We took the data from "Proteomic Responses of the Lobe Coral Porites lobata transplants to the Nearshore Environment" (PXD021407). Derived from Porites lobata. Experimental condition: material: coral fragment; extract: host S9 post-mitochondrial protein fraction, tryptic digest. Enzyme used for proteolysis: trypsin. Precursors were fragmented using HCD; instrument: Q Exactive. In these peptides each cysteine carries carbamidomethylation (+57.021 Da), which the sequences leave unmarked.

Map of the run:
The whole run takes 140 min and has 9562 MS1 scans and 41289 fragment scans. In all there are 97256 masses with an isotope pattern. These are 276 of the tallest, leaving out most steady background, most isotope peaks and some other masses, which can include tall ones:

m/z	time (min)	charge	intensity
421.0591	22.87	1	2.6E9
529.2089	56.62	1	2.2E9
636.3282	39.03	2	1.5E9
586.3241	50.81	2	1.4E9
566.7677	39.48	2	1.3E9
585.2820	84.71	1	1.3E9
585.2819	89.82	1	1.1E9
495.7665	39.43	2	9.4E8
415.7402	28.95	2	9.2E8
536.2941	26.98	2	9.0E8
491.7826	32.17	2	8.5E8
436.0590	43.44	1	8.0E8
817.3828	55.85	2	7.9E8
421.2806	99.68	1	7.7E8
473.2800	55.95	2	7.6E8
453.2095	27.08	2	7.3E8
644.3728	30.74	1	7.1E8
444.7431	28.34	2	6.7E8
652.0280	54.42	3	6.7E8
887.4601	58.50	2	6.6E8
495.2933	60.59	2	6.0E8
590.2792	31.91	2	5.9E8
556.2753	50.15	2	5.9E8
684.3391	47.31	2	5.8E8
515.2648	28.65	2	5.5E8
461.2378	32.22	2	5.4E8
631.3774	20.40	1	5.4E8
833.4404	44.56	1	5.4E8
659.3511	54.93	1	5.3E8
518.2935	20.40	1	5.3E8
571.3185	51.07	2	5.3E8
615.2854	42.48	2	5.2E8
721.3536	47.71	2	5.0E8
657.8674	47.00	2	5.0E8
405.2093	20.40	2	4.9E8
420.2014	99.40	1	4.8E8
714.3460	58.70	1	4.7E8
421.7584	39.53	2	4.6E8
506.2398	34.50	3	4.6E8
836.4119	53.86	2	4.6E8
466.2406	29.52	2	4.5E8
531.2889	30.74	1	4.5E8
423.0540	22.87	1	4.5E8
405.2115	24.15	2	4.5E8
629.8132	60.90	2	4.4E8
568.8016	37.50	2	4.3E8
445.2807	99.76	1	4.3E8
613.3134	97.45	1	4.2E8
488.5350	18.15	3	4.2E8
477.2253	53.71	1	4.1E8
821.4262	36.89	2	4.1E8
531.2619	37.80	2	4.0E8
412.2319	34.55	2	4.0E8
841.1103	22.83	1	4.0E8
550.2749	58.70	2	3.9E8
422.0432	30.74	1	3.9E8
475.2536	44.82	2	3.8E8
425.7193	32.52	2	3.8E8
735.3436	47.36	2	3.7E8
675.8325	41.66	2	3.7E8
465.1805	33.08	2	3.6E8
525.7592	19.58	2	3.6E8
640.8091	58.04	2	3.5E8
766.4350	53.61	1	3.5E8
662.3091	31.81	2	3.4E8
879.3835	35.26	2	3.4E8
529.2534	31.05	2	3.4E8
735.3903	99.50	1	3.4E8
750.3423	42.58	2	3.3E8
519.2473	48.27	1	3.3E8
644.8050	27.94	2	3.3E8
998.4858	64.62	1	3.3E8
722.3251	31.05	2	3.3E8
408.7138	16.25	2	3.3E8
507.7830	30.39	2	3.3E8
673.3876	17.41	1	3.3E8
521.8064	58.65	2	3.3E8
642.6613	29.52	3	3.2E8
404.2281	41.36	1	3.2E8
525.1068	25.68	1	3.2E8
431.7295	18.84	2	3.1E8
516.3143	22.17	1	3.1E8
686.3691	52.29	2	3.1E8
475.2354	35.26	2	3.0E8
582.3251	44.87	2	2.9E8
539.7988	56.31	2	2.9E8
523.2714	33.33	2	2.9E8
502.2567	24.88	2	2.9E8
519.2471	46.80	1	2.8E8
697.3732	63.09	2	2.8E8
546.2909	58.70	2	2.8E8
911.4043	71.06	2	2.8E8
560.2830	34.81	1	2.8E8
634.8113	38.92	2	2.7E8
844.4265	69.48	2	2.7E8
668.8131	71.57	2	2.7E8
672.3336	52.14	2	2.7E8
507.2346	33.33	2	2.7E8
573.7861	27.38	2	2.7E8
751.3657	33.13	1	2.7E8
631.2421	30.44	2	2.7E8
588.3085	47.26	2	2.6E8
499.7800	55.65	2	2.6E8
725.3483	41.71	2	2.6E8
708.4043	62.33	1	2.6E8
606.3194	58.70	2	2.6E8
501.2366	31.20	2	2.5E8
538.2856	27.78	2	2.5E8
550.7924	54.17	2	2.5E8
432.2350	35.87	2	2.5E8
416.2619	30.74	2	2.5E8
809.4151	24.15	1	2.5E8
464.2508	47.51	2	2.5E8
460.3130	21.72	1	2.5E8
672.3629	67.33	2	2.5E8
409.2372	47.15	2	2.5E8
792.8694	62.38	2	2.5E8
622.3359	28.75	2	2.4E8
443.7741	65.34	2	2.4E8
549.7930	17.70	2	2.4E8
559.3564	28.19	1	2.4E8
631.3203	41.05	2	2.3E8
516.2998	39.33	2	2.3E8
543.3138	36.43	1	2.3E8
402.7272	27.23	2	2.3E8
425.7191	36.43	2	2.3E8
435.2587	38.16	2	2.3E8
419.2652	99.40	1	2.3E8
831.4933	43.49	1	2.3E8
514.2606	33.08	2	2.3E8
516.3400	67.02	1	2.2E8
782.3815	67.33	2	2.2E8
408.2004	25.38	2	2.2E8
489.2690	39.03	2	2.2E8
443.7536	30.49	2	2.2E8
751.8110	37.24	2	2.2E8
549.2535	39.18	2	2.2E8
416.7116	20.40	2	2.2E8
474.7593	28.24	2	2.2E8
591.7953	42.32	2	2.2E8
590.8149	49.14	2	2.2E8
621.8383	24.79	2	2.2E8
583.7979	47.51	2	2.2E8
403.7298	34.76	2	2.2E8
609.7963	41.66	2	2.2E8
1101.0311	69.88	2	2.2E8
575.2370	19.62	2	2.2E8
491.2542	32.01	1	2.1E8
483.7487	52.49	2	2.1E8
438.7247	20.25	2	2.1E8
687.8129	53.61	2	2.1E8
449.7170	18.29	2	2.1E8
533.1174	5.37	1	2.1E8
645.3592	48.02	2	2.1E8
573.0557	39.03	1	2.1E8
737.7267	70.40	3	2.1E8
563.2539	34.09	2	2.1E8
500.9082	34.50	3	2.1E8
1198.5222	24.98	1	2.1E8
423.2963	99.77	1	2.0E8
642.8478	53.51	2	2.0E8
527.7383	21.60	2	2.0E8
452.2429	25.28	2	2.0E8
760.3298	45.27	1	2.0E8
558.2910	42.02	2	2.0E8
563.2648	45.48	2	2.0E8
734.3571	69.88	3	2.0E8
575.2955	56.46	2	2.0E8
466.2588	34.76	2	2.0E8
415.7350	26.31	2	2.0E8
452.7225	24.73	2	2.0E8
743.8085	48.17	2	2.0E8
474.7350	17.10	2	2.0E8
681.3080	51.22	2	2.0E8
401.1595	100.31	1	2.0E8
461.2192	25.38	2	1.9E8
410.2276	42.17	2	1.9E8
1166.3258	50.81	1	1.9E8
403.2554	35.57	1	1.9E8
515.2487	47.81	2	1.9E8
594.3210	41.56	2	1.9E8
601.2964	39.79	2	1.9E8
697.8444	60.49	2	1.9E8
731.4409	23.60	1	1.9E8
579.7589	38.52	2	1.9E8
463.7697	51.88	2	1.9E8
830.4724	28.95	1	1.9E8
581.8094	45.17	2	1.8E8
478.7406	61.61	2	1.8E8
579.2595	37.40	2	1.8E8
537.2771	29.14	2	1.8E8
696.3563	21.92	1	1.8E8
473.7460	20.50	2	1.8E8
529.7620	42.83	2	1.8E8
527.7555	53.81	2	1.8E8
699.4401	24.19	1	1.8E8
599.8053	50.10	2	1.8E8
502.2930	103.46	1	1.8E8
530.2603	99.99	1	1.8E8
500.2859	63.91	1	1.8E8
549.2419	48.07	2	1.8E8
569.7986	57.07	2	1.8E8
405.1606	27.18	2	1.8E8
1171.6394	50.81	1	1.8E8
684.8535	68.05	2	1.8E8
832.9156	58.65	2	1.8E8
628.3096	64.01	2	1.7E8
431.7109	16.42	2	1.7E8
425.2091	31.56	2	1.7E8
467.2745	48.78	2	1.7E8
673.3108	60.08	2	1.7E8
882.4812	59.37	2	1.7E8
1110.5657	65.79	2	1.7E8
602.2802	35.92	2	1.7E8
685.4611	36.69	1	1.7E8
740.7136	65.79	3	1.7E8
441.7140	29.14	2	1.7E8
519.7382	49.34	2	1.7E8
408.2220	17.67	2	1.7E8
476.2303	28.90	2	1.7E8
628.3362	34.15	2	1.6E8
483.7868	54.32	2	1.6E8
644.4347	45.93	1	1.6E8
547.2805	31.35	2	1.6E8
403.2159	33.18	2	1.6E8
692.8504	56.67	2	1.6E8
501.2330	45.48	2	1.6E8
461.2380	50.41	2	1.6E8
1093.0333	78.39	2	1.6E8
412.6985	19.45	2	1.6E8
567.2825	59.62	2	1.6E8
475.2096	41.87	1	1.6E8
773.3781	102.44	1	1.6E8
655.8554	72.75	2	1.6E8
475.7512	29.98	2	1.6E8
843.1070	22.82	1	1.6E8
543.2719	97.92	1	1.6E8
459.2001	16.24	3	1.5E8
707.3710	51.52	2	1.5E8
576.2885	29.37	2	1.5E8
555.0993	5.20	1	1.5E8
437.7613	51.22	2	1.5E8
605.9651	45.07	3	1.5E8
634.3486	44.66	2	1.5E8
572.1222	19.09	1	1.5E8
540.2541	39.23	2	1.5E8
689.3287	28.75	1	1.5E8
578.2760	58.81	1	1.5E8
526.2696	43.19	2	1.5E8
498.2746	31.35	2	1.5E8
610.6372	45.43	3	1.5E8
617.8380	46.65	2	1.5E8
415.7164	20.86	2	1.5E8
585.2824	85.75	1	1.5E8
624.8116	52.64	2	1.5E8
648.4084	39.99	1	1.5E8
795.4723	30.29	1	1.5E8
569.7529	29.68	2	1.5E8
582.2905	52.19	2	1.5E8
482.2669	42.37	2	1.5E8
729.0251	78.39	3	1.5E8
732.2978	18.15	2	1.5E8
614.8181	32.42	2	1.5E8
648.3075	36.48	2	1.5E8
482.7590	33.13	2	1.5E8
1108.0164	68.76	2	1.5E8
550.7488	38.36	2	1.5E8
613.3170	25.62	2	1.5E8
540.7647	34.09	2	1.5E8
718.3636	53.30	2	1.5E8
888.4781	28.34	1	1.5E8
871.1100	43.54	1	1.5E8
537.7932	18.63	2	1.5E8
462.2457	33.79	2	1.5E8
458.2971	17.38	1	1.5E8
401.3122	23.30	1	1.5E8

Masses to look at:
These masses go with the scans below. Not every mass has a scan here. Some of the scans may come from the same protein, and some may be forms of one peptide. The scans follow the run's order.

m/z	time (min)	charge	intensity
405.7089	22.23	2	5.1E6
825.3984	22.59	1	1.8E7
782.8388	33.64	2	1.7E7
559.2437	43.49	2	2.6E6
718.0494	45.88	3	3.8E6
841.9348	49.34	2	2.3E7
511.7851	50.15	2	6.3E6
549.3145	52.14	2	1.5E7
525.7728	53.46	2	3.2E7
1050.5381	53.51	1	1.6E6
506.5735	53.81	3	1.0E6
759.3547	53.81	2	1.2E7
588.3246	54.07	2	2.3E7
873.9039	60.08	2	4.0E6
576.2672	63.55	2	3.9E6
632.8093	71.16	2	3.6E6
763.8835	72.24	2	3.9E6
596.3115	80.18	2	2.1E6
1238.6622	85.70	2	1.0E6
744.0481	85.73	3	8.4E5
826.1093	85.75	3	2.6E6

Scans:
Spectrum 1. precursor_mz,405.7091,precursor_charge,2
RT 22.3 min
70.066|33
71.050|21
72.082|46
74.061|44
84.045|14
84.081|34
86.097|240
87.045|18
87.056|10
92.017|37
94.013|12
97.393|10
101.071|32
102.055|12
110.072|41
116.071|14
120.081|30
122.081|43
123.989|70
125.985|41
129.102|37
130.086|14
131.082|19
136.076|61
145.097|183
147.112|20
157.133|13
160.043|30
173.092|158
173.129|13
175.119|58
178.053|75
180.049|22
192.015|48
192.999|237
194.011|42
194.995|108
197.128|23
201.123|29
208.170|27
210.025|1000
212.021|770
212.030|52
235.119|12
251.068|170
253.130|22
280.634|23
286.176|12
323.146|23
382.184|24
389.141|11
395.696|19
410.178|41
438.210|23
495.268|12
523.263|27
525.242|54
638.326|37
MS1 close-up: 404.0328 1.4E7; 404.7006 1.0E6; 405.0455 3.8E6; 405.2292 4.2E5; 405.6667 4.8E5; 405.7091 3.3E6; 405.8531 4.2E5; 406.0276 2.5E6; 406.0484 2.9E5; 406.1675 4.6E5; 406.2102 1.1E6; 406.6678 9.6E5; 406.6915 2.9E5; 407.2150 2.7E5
Hits:
1. TALSGGAHP [0.70]
Source protein: Uncharacterized protein (PLOB_00034785, A0ABN8P1V8), if the peptide is right
Marked peaks: 70.066 is imm. P; 74.061 is a1; 86.097 is imm. L/I; 110.072 is imm. H; 116.071 is y1; 145.097 is a2; 173.092 is b2; 235.119 is y2-H2O; 253.130 is y2; 286.176 is b3; 438.210 is y5; 525.242 is y6; 638.326 is y7

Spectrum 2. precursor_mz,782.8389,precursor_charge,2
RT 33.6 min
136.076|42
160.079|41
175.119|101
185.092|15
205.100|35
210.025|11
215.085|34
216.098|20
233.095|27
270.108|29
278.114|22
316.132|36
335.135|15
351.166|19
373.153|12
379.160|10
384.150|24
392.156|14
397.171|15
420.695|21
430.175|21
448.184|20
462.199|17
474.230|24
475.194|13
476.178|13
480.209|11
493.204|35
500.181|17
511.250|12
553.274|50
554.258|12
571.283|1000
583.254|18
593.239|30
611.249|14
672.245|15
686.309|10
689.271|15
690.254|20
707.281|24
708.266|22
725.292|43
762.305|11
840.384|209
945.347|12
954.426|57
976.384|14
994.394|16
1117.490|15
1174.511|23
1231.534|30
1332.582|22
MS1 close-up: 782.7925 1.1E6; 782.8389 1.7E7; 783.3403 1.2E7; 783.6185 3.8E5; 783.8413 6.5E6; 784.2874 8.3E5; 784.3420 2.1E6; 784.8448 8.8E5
Hits:
1. MTTGGYNPGDPPSDR [0.99]
Source protein: Uncharacterized protein (PLOB_00034785, A0ABN8P1V8)
Marked peaks: 136.076 is imm. Y; 175.119 is y1; 185.092 is int PS; 205.100 is a2; 215.085 is b2-H2O; 216.098 is int TGG; 233.095 is b2; 270.108 is int PGD; 278.114 is int YN; 316.132 is b3-H2O; 335.135 is int GYN; 373.153 is b4-H2O; 379.160 is int TGGY; 384.150 is int NPGD; 392.156 is int GGYN; 397.171 is int DPPS; 420.695 is y8(2+); 430.175 is b5-H2O; 448.184 is b5; 474.230 is y4; 553.274 is y5-H2O; 554.258 is y5-NH3; 571.283 is y5; 583.254 is a6; 593.239 is b6-H2O; 611.249 is b6; 686.309 is y6; 707.281 is b7-H2O; 708.266 is b7-NH3; 725.292 is b7; 840.384 is y8; 954.426 is y9; 976.384 is b10-H2O; 994.394 is b10; 1117.490 is y10; 1174.511 is y11; 1231.534 is y12; 1332.582 is y13

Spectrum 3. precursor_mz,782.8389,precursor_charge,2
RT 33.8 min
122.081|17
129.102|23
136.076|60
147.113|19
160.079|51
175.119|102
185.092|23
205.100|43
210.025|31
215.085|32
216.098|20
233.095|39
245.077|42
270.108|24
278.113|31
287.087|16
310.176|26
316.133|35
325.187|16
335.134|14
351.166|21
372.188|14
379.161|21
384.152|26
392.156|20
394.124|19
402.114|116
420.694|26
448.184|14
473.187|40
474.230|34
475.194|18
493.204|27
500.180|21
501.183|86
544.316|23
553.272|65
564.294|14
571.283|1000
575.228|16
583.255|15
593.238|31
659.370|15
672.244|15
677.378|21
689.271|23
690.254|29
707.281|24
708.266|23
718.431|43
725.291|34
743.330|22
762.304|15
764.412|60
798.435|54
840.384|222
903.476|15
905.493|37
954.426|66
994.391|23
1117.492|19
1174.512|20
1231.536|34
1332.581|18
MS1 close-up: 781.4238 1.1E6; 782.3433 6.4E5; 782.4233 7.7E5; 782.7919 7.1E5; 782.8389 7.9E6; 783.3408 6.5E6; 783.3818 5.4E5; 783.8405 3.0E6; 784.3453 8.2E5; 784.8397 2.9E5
The same precursor as scan 2 and at about the same time. The peaks in common include that scan's y5, y8, y8(2+), y9, y10, y11, y12 and y13.
Hits:
1. MTTGGYNPGDPPSDR [0.99]
Source protein: Uncharacterized protein (PLOB_00034785, A0ABN8P1V8)
Marked peaks: 136.076 is imm. Y; 175.119 is y1; 185.092 is int PS; 205.100 is a2; 215.085 is b2-H2O; 216.098 is int TGG; 233.095 is b2; 270.108 is int PGD; 278.113 is int YN; 316.133 is b3-H2O; 335.134 is int GYN; 379.161 is int TGGY; 384.152 is int NPGD; 392.156 is int GGYN; 420.694 is y8(2+); 448.184 is b5; 474.230 is y4; 553.272 is y5-H2O; 571.283 is y5; 593.238 is b6-H2O; 707.281 is b7-H2O; 708.266 is b7-NH3; 725.291 is b7; 743.330 is y7; 840.384 is y8; 954.426 is y9; 994.391 is b10; 1117.492 is y10; 1174.512 is y11; 1231.536 is y12; 1332.581 is y13

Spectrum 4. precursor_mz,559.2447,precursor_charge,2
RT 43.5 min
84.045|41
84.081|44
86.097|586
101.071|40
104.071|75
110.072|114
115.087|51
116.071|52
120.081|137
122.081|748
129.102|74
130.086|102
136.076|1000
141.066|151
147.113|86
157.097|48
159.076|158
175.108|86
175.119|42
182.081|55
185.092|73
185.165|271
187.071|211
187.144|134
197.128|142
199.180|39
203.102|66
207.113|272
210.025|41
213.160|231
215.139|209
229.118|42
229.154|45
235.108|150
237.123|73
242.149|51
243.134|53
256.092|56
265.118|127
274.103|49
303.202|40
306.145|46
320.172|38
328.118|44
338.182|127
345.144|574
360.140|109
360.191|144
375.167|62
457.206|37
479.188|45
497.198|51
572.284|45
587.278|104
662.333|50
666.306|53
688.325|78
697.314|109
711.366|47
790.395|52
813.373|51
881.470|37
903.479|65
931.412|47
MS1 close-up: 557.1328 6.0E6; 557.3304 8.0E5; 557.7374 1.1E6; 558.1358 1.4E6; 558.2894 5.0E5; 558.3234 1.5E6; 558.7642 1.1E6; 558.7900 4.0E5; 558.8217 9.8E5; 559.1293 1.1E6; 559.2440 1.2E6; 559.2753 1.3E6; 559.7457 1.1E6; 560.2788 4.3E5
Hits:
1. ADSFSIHPDE [0.75]
Source protein: Uncharacterized protein (PLOB_00034785, A0ABN8P1V8), if the peptide is right
Marked peaks: 84.045 is imm. E-H2O; 86.097 is imm. L/I; 110.072 is imm. H; 120.081 is imm. F; 159.076 is a2; 187.071 is b2; 256.092 is b3-H2O; 274.103 is b3; 320.172 is int SIH-H2O; 338.182 is int SIH; 360.140 is y3; 457.206 is y8-H2O(2+); 479.188 is y4-H2O; 497.198 is y4; 697.314 is y6; 931.412 is y8

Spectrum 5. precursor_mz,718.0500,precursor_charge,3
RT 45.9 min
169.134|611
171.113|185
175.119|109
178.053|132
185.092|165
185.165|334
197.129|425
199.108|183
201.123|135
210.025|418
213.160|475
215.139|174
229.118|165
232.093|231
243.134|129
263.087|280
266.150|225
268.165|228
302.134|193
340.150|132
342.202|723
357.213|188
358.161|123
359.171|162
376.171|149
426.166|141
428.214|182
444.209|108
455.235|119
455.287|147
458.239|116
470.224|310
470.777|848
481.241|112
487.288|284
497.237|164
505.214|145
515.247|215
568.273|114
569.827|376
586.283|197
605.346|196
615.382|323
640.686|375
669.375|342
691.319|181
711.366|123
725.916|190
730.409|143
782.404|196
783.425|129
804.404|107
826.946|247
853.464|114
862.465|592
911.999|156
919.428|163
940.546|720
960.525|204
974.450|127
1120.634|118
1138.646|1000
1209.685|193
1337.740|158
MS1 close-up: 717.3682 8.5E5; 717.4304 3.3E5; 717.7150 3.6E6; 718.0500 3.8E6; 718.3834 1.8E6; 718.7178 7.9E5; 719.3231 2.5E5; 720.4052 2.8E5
Hits:
1. SGSPVASDIGAAPTPLDKPATAK with an M+1 precursor [0.99]
Source protein: Uncharacterized protein (PLOB_00034785, A0ABN8P1V8)
Marked peaks: 169.134 is int PV-CO; 171.113 is int VA; 185.092 is int SP; 197.129 is int PV; 199.108 is int PT; 201.123 is y2-NH3; 229.118 is int DI; 232.093 is b3; 268.165 is int PVA; 357.213 is int LDK; 428.214 is b5; 470.224 is int PVASD; 470.777 is y9(2+); 481.241 is b6-H2O; 487.288 is y5; 568.273 is b7-H2O; 569.827 is y11(2+); 586.283 is b7; 605.346 is y12(2+); 615.382 is y6; 640.686 is y20(3+); 669.375 is y14(2+); 725.916 is y15(2+); 730.409 is y7; 783.425 is y16(2+); 826.946 is y17(2+); 853.464 is y18-H2O(2+); 862.465 is y18(2+); 911.999 is y19(2+); 940.546 is y9; 960.525 is y20(2+); 1120.634 is y11-H2O; 1138.646 is y11; 1209.685 is y12; 1337.740 is y14

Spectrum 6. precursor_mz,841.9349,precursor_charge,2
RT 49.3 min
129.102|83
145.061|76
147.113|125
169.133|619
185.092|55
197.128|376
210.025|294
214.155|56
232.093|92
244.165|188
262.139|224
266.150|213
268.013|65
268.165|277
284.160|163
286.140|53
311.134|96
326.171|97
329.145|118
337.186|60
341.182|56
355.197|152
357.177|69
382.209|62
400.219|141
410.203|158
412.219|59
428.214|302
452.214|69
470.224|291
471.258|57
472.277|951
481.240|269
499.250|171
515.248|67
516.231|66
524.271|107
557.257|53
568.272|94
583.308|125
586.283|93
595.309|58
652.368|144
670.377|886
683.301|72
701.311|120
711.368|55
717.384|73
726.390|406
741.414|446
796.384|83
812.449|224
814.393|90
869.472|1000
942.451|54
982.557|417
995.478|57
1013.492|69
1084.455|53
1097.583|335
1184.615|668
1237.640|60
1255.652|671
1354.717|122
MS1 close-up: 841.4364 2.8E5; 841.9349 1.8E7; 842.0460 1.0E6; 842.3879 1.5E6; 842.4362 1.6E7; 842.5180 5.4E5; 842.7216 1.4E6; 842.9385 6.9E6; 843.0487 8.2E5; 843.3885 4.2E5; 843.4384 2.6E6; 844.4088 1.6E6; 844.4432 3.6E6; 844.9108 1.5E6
Hits:
1. SGSPVASDIGAAPTPLDK [0.99]
Source protein: Uncharacterized protein (PLOB_00034785, A0ABN8P1V8)
Marked peaks: 129.102 is y1-H2O; 145.061 is b2; 147.113 is y1; 169.133 is int PV-CO; 185.092 is int SP; 197.128 is int PV; 232.093 is b3; 262.139 is y2; 266.150 is int SPV-H2O; 268.165 is int PVA; 284.160 is int SPV; 286.140 is int DIG; 311.134 is b4-H2O; 326.171 is int PLD; 329.145 is b4; 341.182 is int GSPV; 355.197 is int SPVA; 357.177 is int DIGA; 400.219 is a5; 410.203 is b5-H2O; 428.214 is b5; 470.224 is int PVASD; 471.258 is a6; 472.277 is y4; 481.240 is b6-H2O; 499.250 is b6; 524.271 is int PTPLD; 568.272 is b7-H2O; 583.308 is int PVASDI; 586.283 is b7; 652.368 is y6-H2O; 670.377 is y6; 683.301 is b8-H2O; 701.311 is b8; 717.384 is y15-H2O(2+); 726.390 is y15(2+); 741.414 is y7; 796.384 is b9-H2O; 812.449 is y8; 814.393 is b9; 869.472 is y9; 942.451 is b11; 982.557 is y10; 995.478 is b12-H2O; 1013.492 is b12; 1097.583 is y11; 1184.615 is y12; 1237.640 is y13-H2O; 1255.652 is y13; 1354.717 is y14

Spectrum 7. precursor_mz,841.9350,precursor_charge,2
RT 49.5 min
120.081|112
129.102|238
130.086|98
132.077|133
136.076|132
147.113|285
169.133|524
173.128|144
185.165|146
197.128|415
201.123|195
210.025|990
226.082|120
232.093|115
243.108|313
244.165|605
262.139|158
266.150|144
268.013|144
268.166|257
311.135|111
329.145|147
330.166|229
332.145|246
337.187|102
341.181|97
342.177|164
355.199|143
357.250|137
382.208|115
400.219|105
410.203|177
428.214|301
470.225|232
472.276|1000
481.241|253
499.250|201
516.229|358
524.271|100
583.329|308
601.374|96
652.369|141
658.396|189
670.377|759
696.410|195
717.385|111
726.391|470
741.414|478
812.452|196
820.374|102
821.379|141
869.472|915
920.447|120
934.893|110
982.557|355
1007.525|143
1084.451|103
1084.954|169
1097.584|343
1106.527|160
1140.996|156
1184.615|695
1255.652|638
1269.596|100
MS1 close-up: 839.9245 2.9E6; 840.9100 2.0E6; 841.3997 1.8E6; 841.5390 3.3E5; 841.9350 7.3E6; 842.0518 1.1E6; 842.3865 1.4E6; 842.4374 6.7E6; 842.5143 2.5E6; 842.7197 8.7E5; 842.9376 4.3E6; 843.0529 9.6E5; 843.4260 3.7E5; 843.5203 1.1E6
Same precursor as scan 6 and at about the same time. Recurring here: scan 6's y7, y8, y9, y10, y11, y12, y13 and y15(2+).
Hits:
1. SGSPVASDIGAAPTPLDK [0.99]
Source protein: Uncharacterized protein (PLOB_00034785, A0ABN8P1V8)
Marked peaks: 129.102 is y1-H2O; 130.086 is y1-NH3; 147.113 is y1; 169.133 is int PV-CO; 197.128 is int PV; 232.093 is b3; 262.139 is y2; 268.166 is int PVA; 311.135 is b4-H2O; 329.145 is b4; 341.181 is int GSPV; 355.199 is int SPVA; 400.219 is a5; 410.203 is b5-H2O; 428.214 is b5; 470.225 is int PVASD; 472.276 is y4; 481.241 is b6-H2O; 499.250 is b6; 524.271 is int PTPLD; 652.369 is y6-H2O; 670.377 is y6; 717.385 is y15-H2O(2+); 726.391 is y15(2+); 741.414 is y7; 812.452 is y8; 869.472 is y9; 982.557 is y10; 1097.584 is y11; 1184.615 is y12; 1255.652 is y13

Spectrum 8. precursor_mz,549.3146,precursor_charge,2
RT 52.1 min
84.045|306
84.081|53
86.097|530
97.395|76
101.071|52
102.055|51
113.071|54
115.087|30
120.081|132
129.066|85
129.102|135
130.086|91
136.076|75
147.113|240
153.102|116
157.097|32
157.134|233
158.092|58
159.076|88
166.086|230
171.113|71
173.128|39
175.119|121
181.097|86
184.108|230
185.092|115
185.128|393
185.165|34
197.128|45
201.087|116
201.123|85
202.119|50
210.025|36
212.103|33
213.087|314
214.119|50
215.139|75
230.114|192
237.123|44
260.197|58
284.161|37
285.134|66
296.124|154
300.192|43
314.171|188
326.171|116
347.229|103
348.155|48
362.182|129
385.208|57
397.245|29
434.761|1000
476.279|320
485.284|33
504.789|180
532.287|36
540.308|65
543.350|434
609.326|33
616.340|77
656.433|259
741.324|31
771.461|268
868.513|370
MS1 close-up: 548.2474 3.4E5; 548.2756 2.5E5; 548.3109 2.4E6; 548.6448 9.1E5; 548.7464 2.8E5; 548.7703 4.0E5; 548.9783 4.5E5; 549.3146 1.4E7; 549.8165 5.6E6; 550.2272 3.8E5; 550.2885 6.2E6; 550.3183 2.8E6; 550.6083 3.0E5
Hits:
1. AGTPDLPVSLK [0.99]
Source protein: Uncharacterized protein (PLOB_00034785, A0ABN8P1V8)
Marked peaks: 84.081 is imm. K-NH3; 86.097 is imm. L/I; 101.071 is a2; 129.066 is b2; 129.102 is y1-H2O; 130.086 is y1-NH3; 147.113 is y1; 159.076 is int GT; 173.128 is int SL-CO; 185.092 is int PD-CO; 197.128 is int PV; 201.123 is int SL; 202.119 is a3; 212.103 is b3-H2O; 213.087 is int PD; 230.114 is b3; 260.197 is y2; 284.161 is int PVS; 300.192 is int VSL; 326.171 is int PDL; 347.229 is y3; 397.245 is int LPVS; 434.761 is y8(2+); 476.279 is y9-H2O(2+); 485.284 is y9(2+); 504.789 is y10-H2O(2+); 540.308 is precursor-H2O(2+); 543.350 is y5; 609.326 is int PDLPVS; 656.433 is y6; 771.461 is y7; 868.513 is y8

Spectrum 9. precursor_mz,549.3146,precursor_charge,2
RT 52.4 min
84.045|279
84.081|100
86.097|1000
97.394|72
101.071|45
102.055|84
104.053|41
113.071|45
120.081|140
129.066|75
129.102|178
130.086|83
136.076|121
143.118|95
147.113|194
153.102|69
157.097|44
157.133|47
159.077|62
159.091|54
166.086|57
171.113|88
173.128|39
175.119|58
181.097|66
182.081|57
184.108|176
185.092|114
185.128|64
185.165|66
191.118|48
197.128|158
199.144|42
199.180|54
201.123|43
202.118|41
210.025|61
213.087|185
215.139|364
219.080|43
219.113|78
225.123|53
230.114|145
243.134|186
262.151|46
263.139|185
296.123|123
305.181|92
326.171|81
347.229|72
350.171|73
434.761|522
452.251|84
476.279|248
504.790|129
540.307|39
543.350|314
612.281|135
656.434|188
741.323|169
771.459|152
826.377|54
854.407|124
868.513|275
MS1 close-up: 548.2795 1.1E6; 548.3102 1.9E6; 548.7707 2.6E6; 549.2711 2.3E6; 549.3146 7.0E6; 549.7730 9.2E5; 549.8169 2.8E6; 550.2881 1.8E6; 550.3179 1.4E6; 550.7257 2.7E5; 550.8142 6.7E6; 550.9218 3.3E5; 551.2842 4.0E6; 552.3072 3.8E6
The same precursor as scan 8 and at about the same time. The peaks in common include scan 8's b3, y1, y3, y5, y6, y7, y8 and y8(2+).
Hits:
1. AGTPDLPVSLK [0.99]
Source protein: Uncharacterized protein (PLOB_00034785, A0ABN8P1V8)
Marked peaks: 84.081 is imm. K-NH3; 86.097 is imm. L/I; 101.071 is a2; 129.066 is b2; 129.102 is y1-H2O; 130.086 is y1-NH3; 147.113 is y1; 159.077 is int GT; 173.128 is int SL-CO; 185.092 is int PD-CO; 197.128 is int PV; 201.123 is int SL; 202.118 is a3; 213.087 is int PD; 230.114 is b3; 326.171 is int PDL; 347.229 is y3; 434.761 is y8(2+); 476.279 is y9-H2O(2+); 504.790 is y10-H2O(2+); 540.307 is precursor-H2O(2+); 543.350 is y5; 656.434 is y6; 771.459 is y7; 868.513 is y8

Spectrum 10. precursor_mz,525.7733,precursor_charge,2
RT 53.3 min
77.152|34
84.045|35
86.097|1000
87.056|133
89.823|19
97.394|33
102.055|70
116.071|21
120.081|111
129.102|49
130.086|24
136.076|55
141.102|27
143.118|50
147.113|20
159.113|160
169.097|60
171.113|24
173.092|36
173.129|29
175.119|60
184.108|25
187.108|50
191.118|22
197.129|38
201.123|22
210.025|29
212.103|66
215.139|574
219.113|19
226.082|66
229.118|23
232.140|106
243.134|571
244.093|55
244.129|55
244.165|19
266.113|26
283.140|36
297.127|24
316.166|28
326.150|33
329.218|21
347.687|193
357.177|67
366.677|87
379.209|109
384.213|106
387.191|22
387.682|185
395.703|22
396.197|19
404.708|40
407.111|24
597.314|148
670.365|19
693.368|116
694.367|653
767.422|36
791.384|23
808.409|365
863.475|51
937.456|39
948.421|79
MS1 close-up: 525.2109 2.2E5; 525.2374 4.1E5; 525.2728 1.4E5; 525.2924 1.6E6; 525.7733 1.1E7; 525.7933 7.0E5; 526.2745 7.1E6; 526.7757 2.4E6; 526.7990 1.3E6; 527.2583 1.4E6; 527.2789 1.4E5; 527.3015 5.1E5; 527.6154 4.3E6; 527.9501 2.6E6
Hits:
1. LENPAFFGR [0.95]
Source protein: Uncharacterized protein (PLOB_00034785, A0ABN8P1V8)
Marked peaks: 84.045 is imm. E-H2O; 86.097 is imm. L/I; 87.056 is imm. N; 102.055 is imm. E; 120.081 is imm. F; 141.102 is int PA-CO; 169.097 is int PA; 175.119 is y1; 184.108 is int NP-CO; 191.118 is int AF-CO; 212.103 is int NP; 215.139 is a2; 219.113 is int AF; 226.082 is int EN-H2O; 232.140 is y2; 243.134 is b2; 244.093 is int EN; 283.140 is int NPA; 316.166 is int PAF; 347.687 is y6(2+); 357.177 is b3; 379.209 is y3; 396.197 is y7-NH3(2+); 404.708 is y7(2+); 597.314 is y5; 694.367 is y6; 791.384 is y7-NH3; 808.409 is y7; 937.456 is y8

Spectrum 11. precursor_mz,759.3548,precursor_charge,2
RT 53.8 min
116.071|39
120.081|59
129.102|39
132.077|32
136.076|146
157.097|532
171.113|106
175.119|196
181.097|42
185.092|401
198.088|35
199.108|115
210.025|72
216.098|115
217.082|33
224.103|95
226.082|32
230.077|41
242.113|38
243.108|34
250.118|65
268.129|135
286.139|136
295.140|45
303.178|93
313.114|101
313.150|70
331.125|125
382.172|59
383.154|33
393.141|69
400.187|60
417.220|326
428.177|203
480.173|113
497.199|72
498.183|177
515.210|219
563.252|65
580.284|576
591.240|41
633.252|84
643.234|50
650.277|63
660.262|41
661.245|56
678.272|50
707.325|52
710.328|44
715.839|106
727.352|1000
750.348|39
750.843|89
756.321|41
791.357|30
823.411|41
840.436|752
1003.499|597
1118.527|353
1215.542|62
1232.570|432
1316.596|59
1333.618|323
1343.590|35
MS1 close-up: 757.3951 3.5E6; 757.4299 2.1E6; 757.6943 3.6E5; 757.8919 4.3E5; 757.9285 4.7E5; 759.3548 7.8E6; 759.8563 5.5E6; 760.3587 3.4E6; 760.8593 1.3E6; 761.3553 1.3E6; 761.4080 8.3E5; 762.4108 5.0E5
Hits:
1. SPTNDYLFYNQR [0.99]
Source protein: Uncharacterized protein (PLOB_00034785, A0ABN8P1V8)
Marked peaks: 120.081 is imm. F; 136.076 is imm. Y; 157.097 is a2; 171.113 is int PT-CO; 175.119 is y1; 181.097 is int PT-H2O; 185.092 is b2; 198.088 is int TN-H2O; 199.108 is int PT; 216.098 is int TN; 230.077 is int ND; 243.108 is int NQ; 268.129 is b3-H2O; 286.139 is b3; 295.140 is int PTN-H2O; 303.178 is y2; 313.114 is int TND-H2O; 313.150 is int PTN; 331.125 is int TND; 382.172 is b4-H2O; 383.154 is b4-NH3; 393.141 is int NDY; 400.187 is b4; 417.220 is y3; 428.177 is int PTND; 497.199 is b5-H2O; 498.183 is b5-NH3; 515.210 is b5; 563.252 is y4-NH3; 580.284 is y4; 591.240 is int PTNDY; 650.277 is a6; 660.262 is b6-H2O; 661.245 is b6-NH3; 678.272 is b6; 707.325 is y11-NH3(2+); 710.328 is y5-NH3; 715.839 is y11(2+); 727.352 is y5; 750.348 is precursor-H2O(2+); 750.843 is precursor-NH3(2+); 791.357 is b7; 823.411 is y6-NH3; 840.436 is y6; 1003.499 is y7; 1118.527 is y8; 1215.542 is b10; 1232.570 is y9; 1316.596 is y10-NH3; 1333.618 is y10; 1343.590 is b11

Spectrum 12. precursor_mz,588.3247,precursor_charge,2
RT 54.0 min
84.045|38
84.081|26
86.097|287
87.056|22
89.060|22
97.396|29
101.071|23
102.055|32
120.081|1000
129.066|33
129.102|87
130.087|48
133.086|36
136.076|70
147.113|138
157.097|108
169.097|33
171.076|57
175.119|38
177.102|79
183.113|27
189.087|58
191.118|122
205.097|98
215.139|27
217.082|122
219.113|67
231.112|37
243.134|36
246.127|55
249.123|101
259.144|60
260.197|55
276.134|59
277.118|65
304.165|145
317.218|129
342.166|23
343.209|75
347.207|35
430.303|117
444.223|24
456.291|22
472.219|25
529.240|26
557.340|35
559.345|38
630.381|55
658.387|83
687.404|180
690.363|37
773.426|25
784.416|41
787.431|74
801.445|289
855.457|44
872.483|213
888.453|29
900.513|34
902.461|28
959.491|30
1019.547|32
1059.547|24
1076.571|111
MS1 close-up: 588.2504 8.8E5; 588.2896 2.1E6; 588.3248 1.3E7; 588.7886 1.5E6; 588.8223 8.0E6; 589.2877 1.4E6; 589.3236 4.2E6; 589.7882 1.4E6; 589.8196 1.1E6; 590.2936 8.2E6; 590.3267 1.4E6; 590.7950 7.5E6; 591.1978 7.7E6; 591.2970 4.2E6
Hits:
1. VGFANGAEIGLK [0.99]
Source protein: Uncharacterized protein (PLOB_00034785, A0ABN8P1V8)
Marked peaks: 84.045 is imm. E-H2O; 84.081 is imm. K-NH3; 86.097 is imm. L/I; 87.056 is imm. N; 101.071 is int GA-CO; 102.055 is imm. E; 120.081 is imm. F; 129.066 is int GA; 129.102 is a2; 130.087 is y1-NH3; 147.113 is y1; 157.097 is b2; 177.102 is int GF-CO; 191.118 is int FA-CO; 205.097 is int GF; 215.139 is int EI-CO; 219.113 is int FA; 243.134 is int EI; 260.197 is y2; 276.134 is int GFA; 304.165 is b3; 317.218 is y3; 430.303 is y4; 472.219 is b5-NH3; 529.240 is b6-NH3; 559.345 is y5; 630.381 is y6; 687.404 is y7; 784.416 is y8-NH3; 801.445 is y8; 855.457 is y9-NH3; 872.483 is y9; 1019.547 is y10; 1059.547 is y11-NH3; 1076.571 is y11
Probable second peptide in the scan: EFLETTLPAR/2 at m/z 588.82, with 175.119 is y1; 277.118 is b2; 343.209 is y3; 456.291 is y4; 557.340 is y5; 658.387 is y6; 787.431 is y7; 900.513 is y8

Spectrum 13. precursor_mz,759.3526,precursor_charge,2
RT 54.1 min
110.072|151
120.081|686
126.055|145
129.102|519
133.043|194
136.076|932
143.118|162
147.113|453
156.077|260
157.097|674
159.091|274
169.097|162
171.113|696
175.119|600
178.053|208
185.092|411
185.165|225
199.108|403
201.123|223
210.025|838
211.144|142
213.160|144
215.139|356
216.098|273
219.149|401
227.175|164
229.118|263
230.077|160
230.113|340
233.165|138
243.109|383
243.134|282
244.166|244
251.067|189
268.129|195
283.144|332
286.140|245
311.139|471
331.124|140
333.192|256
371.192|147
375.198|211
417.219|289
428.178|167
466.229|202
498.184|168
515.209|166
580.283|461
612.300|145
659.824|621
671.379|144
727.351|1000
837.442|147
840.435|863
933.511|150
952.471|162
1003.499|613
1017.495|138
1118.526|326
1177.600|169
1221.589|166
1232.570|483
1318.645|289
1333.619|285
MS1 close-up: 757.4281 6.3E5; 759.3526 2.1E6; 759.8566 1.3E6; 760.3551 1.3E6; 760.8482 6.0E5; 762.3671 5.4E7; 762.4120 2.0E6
The same precursor as scan 11 and at about the same time. Recurring here: scan 11's y3, y4, y5, y6, y7, y8, y9 and y10.
Hits:
1. SPTNDYLFYNQR [0.99]
Source protein: Uncharacterized protein (PLOB_00034785, A0ABN8P1V8)
Marked peaks: 120.081 is imm. F; 136.076 is imm. Y; 157.097 is a2; 171.113 is int PT-CO; 175.119 is y1; 185.092 is b2; 199.108 is int PT; 216.098 is int TN; 230.077 is int ND; 243.109 is int NQ; 268.129 is b3-H2O; 283.144 is int FY-CO; 286.140 is b3; 311.139 is int FY; 331.124 is int TND; 417.219 is y3; 428.178 is int PTND; 498.184 is b5-NH3; 515.209 is b5; 580.283 is y4; 727.351 is y5; 840.435 is y6; 1003.499 is y7; 1118.526 is y8; 1232.570 is y9; 1333.619 is y10

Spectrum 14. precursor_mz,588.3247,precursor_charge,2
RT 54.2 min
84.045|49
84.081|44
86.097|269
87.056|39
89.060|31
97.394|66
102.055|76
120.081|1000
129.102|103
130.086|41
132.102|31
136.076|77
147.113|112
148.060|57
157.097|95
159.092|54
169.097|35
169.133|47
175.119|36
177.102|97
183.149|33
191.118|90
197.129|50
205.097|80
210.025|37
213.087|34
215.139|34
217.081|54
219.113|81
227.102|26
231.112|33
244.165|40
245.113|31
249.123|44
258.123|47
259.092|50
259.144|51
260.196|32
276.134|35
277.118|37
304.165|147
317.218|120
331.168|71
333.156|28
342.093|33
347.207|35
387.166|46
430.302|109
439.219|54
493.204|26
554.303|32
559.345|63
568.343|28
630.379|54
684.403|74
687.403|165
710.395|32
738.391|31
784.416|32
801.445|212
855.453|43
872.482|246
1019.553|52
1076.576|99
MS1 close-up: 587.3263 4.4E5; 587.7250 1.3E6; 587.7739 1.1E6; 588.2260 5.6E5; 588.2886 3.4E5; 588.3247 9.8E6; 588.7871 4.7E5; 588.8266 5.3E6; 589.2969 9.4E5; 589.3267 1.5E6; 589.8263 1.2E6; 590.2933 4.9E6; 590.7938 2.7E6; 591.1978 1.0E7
Same precursor as scan 12 and at about the same time. Recurring here: scan 12's y4, y5, y6, y7, y8, y9, y10 and y11.
Hits:
1. VGFANGAEIGLK [0.99]
Source protein: Uncharacterized protein (PLOB_00034785, A0ABN8P1V8)
Marked peaks: 84.045 is imm. E-H2O; 84.081 is imm. K-NH3; 86.097 is imm. L/I; 87.056 is imm. N; 102.055 is imm. E; 120.081 is imm. F; 129.102 is a2; 130.086 is y1-NH3; 147.113 is y1; 157.097 is b2; 177.102 is int GF-CO; 191.118 is int FA-CO; 205.097 is int GF; 219.113 is int FA; 260.196 is y2; 276.134 is int GFA; 304.165 is b3; 317.218 is y3; 333.156 is int FAN; 430.302 is y4; 559.345 is y5; 630.379 is y6; 687.403 is y7; 784.416 is y8-NH3; 801.445 is y8; 855.453 is y9-NH3; 872.482 is y9; 1019.553 is y10; 1076.576 is y11

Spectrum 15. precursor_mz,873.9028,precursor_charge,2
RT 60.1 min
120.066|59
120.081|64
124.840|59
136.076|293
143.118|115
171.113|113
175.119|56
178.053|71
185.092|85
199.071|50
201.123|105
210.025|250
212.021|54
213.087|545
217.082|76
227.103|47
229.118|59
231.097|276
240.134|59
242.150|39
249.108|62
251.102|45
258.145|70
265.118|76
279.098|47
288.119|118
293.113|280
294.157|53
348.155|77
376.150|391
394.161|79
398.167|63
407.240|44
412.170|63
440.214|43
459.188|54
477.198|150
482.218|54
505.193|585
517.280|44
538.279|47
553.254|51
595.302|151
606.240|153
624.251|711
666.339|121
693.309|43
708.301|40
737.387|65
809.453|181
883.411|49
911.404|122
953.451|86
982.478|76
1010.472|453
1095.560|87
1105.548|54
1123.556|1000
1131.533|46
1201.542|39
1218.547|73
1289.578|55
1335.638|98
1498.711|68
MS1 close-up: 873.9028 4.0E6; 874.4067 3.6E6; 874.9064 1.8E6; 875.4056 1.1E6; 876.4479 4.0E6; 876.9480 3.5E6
Hits:
1. GLSEAAGMGHVIPDYET [0.99]
Source protein: Uncharacterized protein (PLOB_00034785, A0ABN8P1V8)
Marked peaks: 120.066 is y1; 136.076 is imm. Y; 143.118 is a2; 171.113 is b2; 185.092 is int PD-CO; 199.071 is int SE-H2O; 201.123 is int LS; 213.087 is int PD; 217.082 is int SE; 231.097 is y2-H2O; 240.134 is b3-H2O; 249.108 is y2; 251.102 is int DY-CO; 258.145 is b3; 265.118 is int YE-CO; 279.098 is int DY; 288.119 is int SEA; 293.113 is int YE; 294.157 is int GHV; 376.150 is int PDY; 394.161 is y3-H2O; 407.240 is int GHVI; 412.170 is y3; 440.214 is b5-H2O; 505.193 is int PDYE; 606.240 is y5-H2O; 624.251 is y5; 883.411 is a10; 911.404 is b10; 982.478 is a11; 1010.472 is b11; 1095.560 is a12; 1105.548 is b12-H2O; 1123.556 is b12; 1218.547 is y11; 1289.578 is y12; 1335.638 is b14; 1498.711 is b15

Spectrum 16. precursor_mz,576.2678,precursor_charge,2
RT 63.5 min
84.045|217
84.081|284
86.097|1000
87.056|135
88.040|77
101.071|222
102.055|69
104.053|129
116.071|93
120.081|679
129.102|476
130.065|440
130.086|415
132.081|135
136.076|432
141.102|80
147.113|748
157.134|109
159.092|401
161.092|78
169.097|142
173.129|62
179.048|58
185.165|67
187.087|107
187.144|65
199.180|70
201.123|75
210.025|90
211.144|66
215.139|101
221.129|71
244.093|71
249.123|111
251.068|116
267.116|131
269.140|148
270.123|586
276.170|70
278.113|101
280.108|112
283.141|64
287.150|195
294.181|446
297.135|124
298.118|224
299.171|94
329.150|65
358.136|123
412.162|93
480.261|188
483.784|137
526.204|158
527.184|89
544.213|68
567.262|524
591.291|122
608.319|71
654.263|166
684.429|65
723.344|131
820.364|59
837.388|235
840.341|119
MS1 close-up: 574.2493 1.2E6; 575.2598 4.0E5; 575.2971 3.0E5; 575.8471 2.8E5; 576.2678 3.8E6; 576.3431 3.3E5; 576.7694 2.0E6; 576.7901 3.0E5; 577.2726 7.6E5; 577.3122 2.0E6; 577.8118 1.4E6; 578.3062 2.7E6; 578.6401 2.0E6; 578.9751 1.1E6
Hits:
1. QWNDQWFK [0.99]
Source protein: Uncharacterized protein (PLOB_00034785, A0ABN8P1V8)
Marked peaks: 84.045 is imm. Q-NH3; 84.081 is imm. K-NH3; 87.056 is imm. N; 88.040 is imm. D; 101.071 is a1; 120.081 is imm. F; 129.102 is y1-H2O; 130.086 is y1-NH3; 147.113 is y1; 159.092 is imm. W; 244.093 is int DQ; 276.170 is y2-H2O; 287.150 is a2; 294.181 is y2; 297.135 is b2-H2O; 298.118 is b2-NH3; 358.136 is int NDQ; 412.162 is b3-NH3; 480.261 is y3; 526.204 is b4-H2O; 527.184 is b4-NH3; 544.213 is b4; 567.262 is precursor-H2O(2+); 591.291 is y4-NH3; 608.319 is y4; 654.263 is b5-H2O; 723.344 is y5; 820.364 is y6-NH3; 837.388 is y6; 840.341 is b6-H2O

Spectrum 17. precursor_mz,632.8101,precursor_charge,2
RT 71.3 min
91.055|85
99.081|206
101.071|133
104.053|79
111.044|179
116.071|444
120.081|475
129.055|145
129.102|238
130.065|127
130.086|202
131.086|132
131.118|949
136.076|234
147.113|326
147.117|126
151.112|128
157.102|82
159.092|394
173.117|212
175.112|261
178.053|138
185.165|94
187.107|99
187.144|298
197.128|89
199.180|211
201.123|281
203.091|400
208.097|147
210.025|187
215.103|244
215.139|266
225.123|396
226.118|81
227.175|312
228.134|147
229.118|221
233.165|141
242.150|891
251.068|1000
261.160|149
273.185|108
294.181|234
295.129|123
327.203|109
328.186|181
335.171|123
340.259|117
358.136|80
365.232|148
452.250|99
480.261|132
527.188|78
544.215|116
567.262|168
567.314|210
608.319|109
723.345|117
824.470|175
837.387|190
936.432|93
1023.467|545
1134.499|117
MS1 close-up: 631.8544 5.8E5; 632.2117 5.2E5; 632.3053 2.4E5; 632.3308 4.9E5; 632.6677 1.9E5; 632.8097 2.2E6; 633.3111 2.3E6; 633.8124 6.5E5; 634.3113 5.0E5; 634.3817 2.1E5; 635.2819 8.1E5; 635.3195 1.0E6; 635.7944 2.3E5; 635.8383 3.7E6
Compared with scan 16, the neutral mass is about 113.08 Da heavier. The peaks in common include scan 16's y1, y2, y3, y4, y5 and y6.
Hits:
1. LQWNDQWFK [0.99]
Source protein: Uncharacterized protein (PLOB_00034785, A0ABN8P1V8)
Marked peaks: 101.071 is imm. Q; 120.081 is imm. F; 129.102 is y1-H2O; 130.086 is y1-NH3; 147.113 is y1; 159.092 is imm. W; 225.123 is b2-NH3; 242.150 is b2; 294.181 is y2; 358.136 is int NDQ; 480.261 is y3; 544.215 is int QWND; 567.262 is y8-H2O(2+); 608.319 is y4; 723.345 is y5; 837.387 is y6; 1023.467 is y7; 1134.499 is y8-NH3

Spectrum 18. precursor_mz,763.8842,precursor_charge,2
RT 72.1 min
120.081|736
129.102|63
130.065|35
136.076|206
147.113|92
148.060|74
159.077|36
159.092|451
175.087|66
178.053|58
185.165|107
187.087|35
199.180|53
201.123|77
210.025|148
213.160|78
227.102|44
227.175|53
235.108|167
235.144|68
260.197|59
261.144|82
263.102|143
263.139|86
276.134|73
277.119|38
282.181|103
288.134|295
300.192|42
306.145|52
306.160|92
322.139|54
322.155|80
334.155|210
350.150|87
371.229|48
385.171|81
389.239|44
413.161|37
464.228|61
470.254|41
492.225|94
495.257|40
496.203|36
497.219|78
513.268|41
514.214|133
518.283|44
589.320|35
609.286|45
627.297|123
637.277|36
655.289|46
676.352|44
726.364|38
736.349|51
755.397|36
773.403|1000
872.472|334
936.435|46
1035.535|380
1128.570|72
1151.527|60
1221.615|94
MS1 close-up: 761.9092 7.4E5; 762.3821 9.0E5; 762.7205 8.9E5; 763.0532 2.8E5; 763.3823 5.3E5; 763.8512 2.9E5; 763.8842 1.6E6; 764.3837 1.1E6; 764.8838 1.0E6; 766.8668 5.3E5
Hits:
1. GTFWYVPSAEELK [0.90]
Source protein: Uncharacterized protein (PLOB_00034785, A0ABN8P1V8)
Marked peaks: 120.081 is imm. F; 129.102 is y1-H2O; 136.076 is imm. Y; 147.113 is y1; 159.077 is b2; 159.092 is imm. W; 235.144 is int YV-CO; 260.197 is y2; 263.139 is int YV; 288.134 is b3-H2O; 306.145 is b3; 306.160 is int FW-CO; 322.155 is int WY-CO; 334.155 is int FW; 350.150 is int WY; 371.229 is y3-H2O; 385.171 is int PSAE; 389.239 is y3; 464.228 is a4; 492.225 is b4; 497.219 is int FWY; 514.214 is int PSAEE; 518.283 is y4; 589.320 is y5; 627.297 is a5; 637.277 is b5-H2O; 655.289 is b5; 676.352 is y6; 726.364 is y12-H2O(2+); 736.349 is b6-H2O; 755.397 is y7-H2O; 773.403 is y7; 872.472 is y8; 1035.535 is y9; 1221.615 is y10

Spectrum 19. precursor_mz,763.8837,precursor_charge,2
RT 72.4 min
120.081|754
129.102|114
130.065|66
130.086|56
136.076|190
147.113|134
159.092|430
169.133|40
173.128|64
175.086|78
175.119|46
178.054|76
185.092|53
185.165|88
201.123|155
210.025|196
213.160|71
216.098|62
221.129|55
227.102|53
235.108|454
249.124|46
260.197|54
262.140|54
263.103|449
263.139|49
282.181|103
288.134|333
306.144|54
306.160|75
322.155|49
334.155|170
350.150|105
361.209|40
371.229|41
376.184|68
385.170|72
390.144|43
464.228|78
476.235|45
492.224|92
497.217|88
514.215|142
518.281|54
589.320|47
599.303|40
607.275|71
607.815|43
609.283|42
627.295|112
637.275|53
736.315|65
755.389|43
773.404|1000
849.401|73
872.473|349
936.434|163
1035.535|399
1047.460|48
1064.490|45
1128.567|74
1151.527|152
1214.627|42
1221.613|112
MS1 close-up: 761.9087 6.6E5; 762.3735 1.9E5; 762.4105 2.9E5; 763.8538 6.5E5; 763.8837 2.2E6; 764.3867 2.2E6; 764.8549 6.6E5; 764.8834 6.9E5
Same precursor as scan 18 and at about the same time. The peaks in common include that scan's y1, y2, y4, y5, y7, y8, y9 and y10.
Hits:
1. GTFWYVPSAEELK [0.99]
Source protein: Uncharacterized protein (PLOB_00034785, A0ABN8P1V8)
Marked peaks: 120.081 is imm. F; 129.102 is y1-H2O; 130.086 is y1-NH3; 136.076 is imm. Y; 147.113 is y1; 159.092 is imm. W; 185.092 is int PS; 221.129 is int TF-CO; 249.124 is int TF; 260.197 is y2; 263.139 is int YV; 288.134 is b3-H2O; 306.144 is b3; 306.160 is int FW-CO; 322.155 is int WY-CO; 334.155 is int FW; 350.150 is int WY; 371.229 is y3-H2O; 385.170 is int PSAE; 464.228 is a4; 492.224 is b4; 497.217 is int FWY; 514.215 is int PSAEE; 518.281 is y4; 589.320 is y5; 627.295 is int PSAEEL; 637.275 is b5-H2O; 755.389 is y7-H2O; 773.404 is y7; 872.473 is y8; 1035.535 is y9; 1221.613 is y10

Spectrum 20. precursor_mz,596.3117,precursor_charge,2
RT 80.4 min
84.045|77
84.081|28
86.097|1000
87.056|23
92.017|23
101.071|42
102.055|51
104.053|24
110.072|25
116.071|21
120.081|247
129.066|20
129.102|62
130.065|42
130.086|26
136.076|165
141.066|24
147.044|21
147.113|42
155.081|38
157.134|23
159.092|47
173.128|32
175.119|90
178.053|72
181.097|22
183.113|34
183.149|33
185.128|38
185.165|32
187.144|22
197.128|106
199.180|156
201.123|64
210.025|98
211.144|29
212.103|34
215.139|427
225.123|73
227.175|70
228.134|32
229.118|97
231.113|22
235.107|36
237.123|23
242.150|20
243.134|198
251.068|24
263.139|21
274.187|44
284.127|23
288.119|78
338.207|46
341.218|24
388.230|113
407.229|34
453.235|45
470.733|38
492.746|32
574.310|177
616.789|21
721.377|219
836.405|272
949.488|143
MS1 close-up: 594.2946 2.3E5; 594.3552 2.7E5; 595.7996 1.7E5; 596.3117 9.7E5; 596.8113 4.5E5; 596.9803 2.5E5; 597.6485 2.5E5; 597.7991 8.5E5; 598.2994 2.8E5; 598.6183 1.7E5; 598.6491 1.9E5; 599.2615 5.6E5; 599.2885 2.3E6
Hits:
1. ELLDFWNVR [0.99]
Source protein: Uncharacterized protein (PLOB_00034785, A0ABN8P1V8)
Marked peaks: 84.045 is imm. E-H2O; 86.097 is imm. L/I; 87.056 is imm. N; 102.055 is a1; 120.081 is imm. F; 159.092 is imm. W; 175.119 is y1; 199.180 is int LL-CO; 201.123 is int LD-CO; 215.139 is a2; 225.123 is b2-H2O; 227.175 is int LL; 229.118 is int LD; 243.134 is b2; 274.187 is y2; 338.207 is b3-H2O; 388.230 is y3; 453.235 is b4-H2O; 574.310 is y4; 721.377 is y5; 836.405 is y6; 949.488 is y7

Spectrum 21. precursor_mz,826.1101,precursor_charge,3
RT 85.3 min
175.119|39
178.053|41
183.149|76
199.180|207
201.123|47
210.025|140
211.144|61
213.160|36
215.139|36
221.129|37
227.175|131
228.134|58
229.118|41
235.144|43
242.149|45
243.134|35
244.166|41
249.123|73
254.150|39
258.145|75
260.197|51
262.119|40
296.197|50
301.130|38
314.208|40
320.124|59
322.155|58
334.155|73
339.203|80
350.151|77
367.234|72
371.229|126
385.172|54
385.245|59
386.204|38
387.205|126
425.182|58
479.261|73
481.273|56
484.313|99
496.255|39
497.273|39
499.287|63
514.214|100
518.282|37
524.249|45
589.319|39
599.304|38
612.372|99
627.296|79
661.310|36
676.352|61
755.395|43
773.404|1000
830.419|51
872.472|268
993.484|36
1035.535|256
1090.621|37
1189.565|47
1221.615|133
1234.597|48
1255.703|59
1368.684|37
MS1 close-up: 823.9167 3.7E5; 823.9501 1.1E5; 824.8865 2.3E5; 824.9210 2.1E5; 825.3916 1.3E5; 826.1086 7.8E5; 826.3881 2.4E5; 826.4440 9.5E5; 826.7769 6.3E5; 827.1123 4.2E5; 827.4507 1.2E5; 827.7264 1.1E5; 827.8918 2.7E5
Compared with scan 18, this peptide measures about 949.55 Da heavier. The peaks in common include that scan's y2, y4, y5, y6, y7, y8, y9 and y10. Shifted by that mass: that scan's b3 to 1255.703 (b12 here).
Hits:
1. LISAVQPLQGTFWYVPSAEELK [0.99]
Source protein: Uncharacterized protein (PLOB_00034785, A0ABN8P1V8)
Marked peaks: 183.149 is int PL-CO; 199.180 is a2; 201.123 is int IS; 211.144 is int PL; 215.139 is int EL-CO; 221.129 is int TF-CO; 227.175 is b2; 228.134 is int VQ; 242.149 is int LQ; 243.134 is int EL; 249.123 is int TF; 258.145 is int SAV; 260.197 is y2; 296.197 is b3-H2O; 314.208 is b3; 322.155 is int WY-CO; 334.155 is int FW; 339.203 is int QPL; 350.151 is int WY; 367.234 is b4-H2O; 371.229 is y3-H2O; 385.172 is int PSAE; 385.245 is b4; 386.204 is int SAVQ; 387.205 is y7(2+); 484.313 is b5; 497.273 is int PLQGT; 514.214 is int PSAEE; 518.282 is y4; 589.319 is y5; 612.372 is b6; 627.296 is int PSAEEL; 676.352 is y6; 755.395 is y7-H2O; 773.404 is y7; 872.472 is y8; 1035.535 is y9; 1090.621 is b11-H2O; 1221.615 is y10; 1255.703 is b12; 1368.684 is y11

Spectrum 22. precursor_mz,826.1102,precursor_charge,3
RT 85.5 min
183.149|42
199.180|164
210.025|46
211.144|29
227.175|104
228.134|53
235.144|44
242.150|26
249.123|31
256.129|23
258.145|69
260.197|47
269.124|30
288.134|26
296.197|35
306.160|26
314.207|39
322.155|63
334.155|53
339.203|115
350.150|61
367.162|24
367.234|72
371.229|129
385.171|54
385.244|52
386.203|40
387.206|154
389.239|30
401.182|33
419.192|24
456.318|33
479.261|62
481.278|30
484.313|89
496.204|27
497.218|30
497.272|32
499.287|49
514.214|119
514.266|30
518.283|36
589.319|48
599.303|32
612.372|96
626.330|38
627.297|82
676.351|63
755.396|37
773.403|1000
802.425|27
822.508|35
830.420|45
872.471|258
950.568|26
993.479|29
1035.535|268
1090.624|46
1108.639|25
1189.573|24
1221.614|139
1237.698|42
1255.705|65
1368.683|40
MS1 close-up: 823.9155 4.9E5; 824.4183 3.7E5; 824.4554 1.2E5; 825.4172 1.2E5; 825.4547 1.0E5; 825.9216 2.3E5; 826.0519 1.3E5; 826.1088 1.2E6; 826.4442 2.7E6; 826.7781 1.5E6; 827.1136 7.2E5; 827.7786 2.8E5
Same precursor as scan 21 and at about the same time. Recurring here: scan 21's y5, y6, y7, y7(2+), y8, y9, y10 and y11.
Hits:
1. LISAVQPLQGTFWYVPSAEELK [0.99]
Source protein: Uncharacterized protein (PLOB_00034785, A0ABN8P1V8)
Marked peaks: 183.149 is int PL-CO; 199.180 is a2; 211.144 is int PL; 227.175 is b2; 228.134 is int VQ; 242.150 is int LQ; 249.123 is int TF; 256.129 is int PSA; 258.145 is int SAV; 260.197 is y2; 296.197 is b3-H2O; 306.160 is int FW-CO; 314.207 is b3; 322.155 is int WY-CO; 334.155 is int FW; 339.203 is int QPL; 350.150 is int WY; 367.234 is b4-H2O; 371.229 is y3-H2O; 385.171 is int PSAE; 385.244 is b4; 386.203 is int SAVQ; 387.206 is y7(2+); 389.239 is y3; 456.318 is a5; 484.313 is b5; 497.218 is int FWY; 497.272 is int PLQGT; 514.214 is int PSAEE; 518.283 is y4; 589.319 is y5; 612.372 is b6; 627.297 is int PSAEEL; 676.351 is y6; 755.396 is y7-H2O; 773.403 is y7; 822.508 is b8; 872.471 is y8; 950.568 is b9; 1035.535 is y9; 1090.624 is b11-H2O; 1108.639 is b11; 1221.614 is y10; 1237.698 is b12-H2O; 1255.705 is b12; 1368.683 is y11

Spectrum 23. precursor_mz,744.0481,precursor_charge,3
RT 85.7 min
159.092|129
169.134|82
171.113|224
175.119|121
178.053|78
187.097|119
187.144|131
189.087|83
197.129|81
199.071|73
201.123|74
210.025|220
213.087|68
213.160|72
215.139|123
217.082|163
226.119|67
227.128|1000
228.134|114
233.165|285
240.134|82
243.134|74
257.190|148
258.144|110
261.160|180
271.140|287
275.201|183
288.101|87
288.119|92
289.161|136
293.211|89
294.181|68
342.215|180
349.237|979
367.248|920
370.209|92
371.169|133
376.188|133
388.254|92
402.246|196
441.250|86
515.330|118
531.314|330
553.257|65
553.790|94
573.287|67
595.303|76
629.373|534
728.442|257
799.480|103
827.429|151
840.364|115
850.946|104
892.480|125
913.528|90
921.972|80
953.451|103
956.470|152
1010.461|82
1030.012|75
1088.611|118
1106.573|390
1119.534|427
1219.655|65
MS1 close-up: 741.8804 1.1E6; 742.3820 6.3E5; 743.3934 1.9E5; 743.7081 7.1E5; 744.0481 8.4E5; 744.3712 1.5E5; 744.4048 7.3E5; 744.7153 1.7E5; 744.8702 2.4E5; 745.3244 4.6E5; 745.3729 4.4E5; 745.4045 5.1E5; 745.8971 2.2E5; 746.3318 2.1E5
Hits:
1. GLSEAAGMGHVIPDYETLLQK with an M+1 precursor [0.90]
Source protein: Uncharacterized protein (PLOB_00034785, A0ABN8P1V8)
Marked peaks: 171.113 is b2; 240.134 is b3-H2O; 258.144 is b3; 388.254 is y3; 553.790 is y9(2+); 921.972 is y17(2+); 1030.012 is y19(2+); 1106.573 is y9; 1219.655 is y10

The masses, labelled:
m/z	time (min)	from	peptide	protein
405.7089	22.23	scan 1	TALSGGAHP (uncertain)	Uncharacterized protein (A0ABN8P1V8), if the peptide is right
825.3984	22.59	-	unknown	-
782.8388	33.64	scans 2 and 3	MTTGGYNPGDPPSDR	Uncharacterized protein (A0ABN8P1V8)
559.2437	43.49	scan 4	ADSFSIHPDE (uncertain)	Uncharacterized protein (A0ABN8P1V8), if the peptide is right
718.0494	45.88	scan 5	SGSPVASDIGAAPTPLDKPATAK with an M+1 precursor	Uncharacterized protein (A0ABN8P1V8)
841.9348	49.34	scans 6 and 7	SGSPVASDIGAAPTPLDK	Uncharacterized protein (A0ABN8P1V8)
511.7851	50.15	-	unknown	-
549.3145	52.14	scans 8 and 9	AGTPDLPVSLK	Uncharacterized protein (A0ABN8P1V8)
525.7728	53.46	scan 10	LENPAFFGR	Uncharacterized protein (A0ABN8P1V8)
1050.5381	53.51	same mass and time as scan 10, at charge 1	LENPAFFGR	Uncharacterized protein (A0ABN8P1V8)
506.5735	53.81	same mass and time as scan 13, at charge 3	SPTNDYLFYNQR	Uncharacterized protein (A0ABN8P1V8)
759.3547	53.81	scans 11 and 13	SPTNDYLFYNQR	Uncharacterized protein (A0ABN8P1V8)
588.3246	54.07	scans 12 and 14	VGFANGAEIGLK	Uncharacterized protein (A0ABN8P1V8)
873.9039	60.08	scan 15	GLSEAAGMGHVIPDYET	Uncharacterized protein (A0ABN8P1V8)
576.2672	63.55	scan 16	QWNDQWFK	Uncharacterized protein (A0ABN8P1V8)
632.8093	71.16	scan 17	LQWNDQWFK	Uncharacterized protein (A0ABN8P1V8)
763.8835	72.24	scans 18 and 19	GTFWYVPSAEELK	Uncharacterized protein (A0ABN8P1V8)
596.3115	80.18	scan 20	ELLDFWNVR	Uncharacterized protein (A0ABN8P1V8)
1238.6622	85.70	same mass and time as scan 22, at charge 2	LISAVQPLQGTFWYVPSAEELK	Uncharacterized protein (A0ABN8P1V8)
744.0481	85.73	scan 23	GLSEAAGMGHVIPDYETLLQK with an M+1 precursor	Uncharacterized protein (A0ABN8P1V8)
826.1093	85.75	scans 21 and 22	LISAVQPLQGTFWYVPSAEELK	Uncharacterized protein (A0ABN8P1V8)

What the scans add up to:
- Scans 2, 3, 5, 6, 7, 8, 9, 10, 11, 12, 13, 14, 15, 16, 17, 18, 19, 20, 21, 22 and 23: 14 peptides of Uncharacterized protein (PLOB_00034785, A0ABN8P1V8). These scans cover residues 320-341, 351-371, 377-391, 401-409, 460-468, 513-533, 790-800, 1091-1113 and 1131-1142 of its 3646 residues. Scans 1 and 4 may belong here too.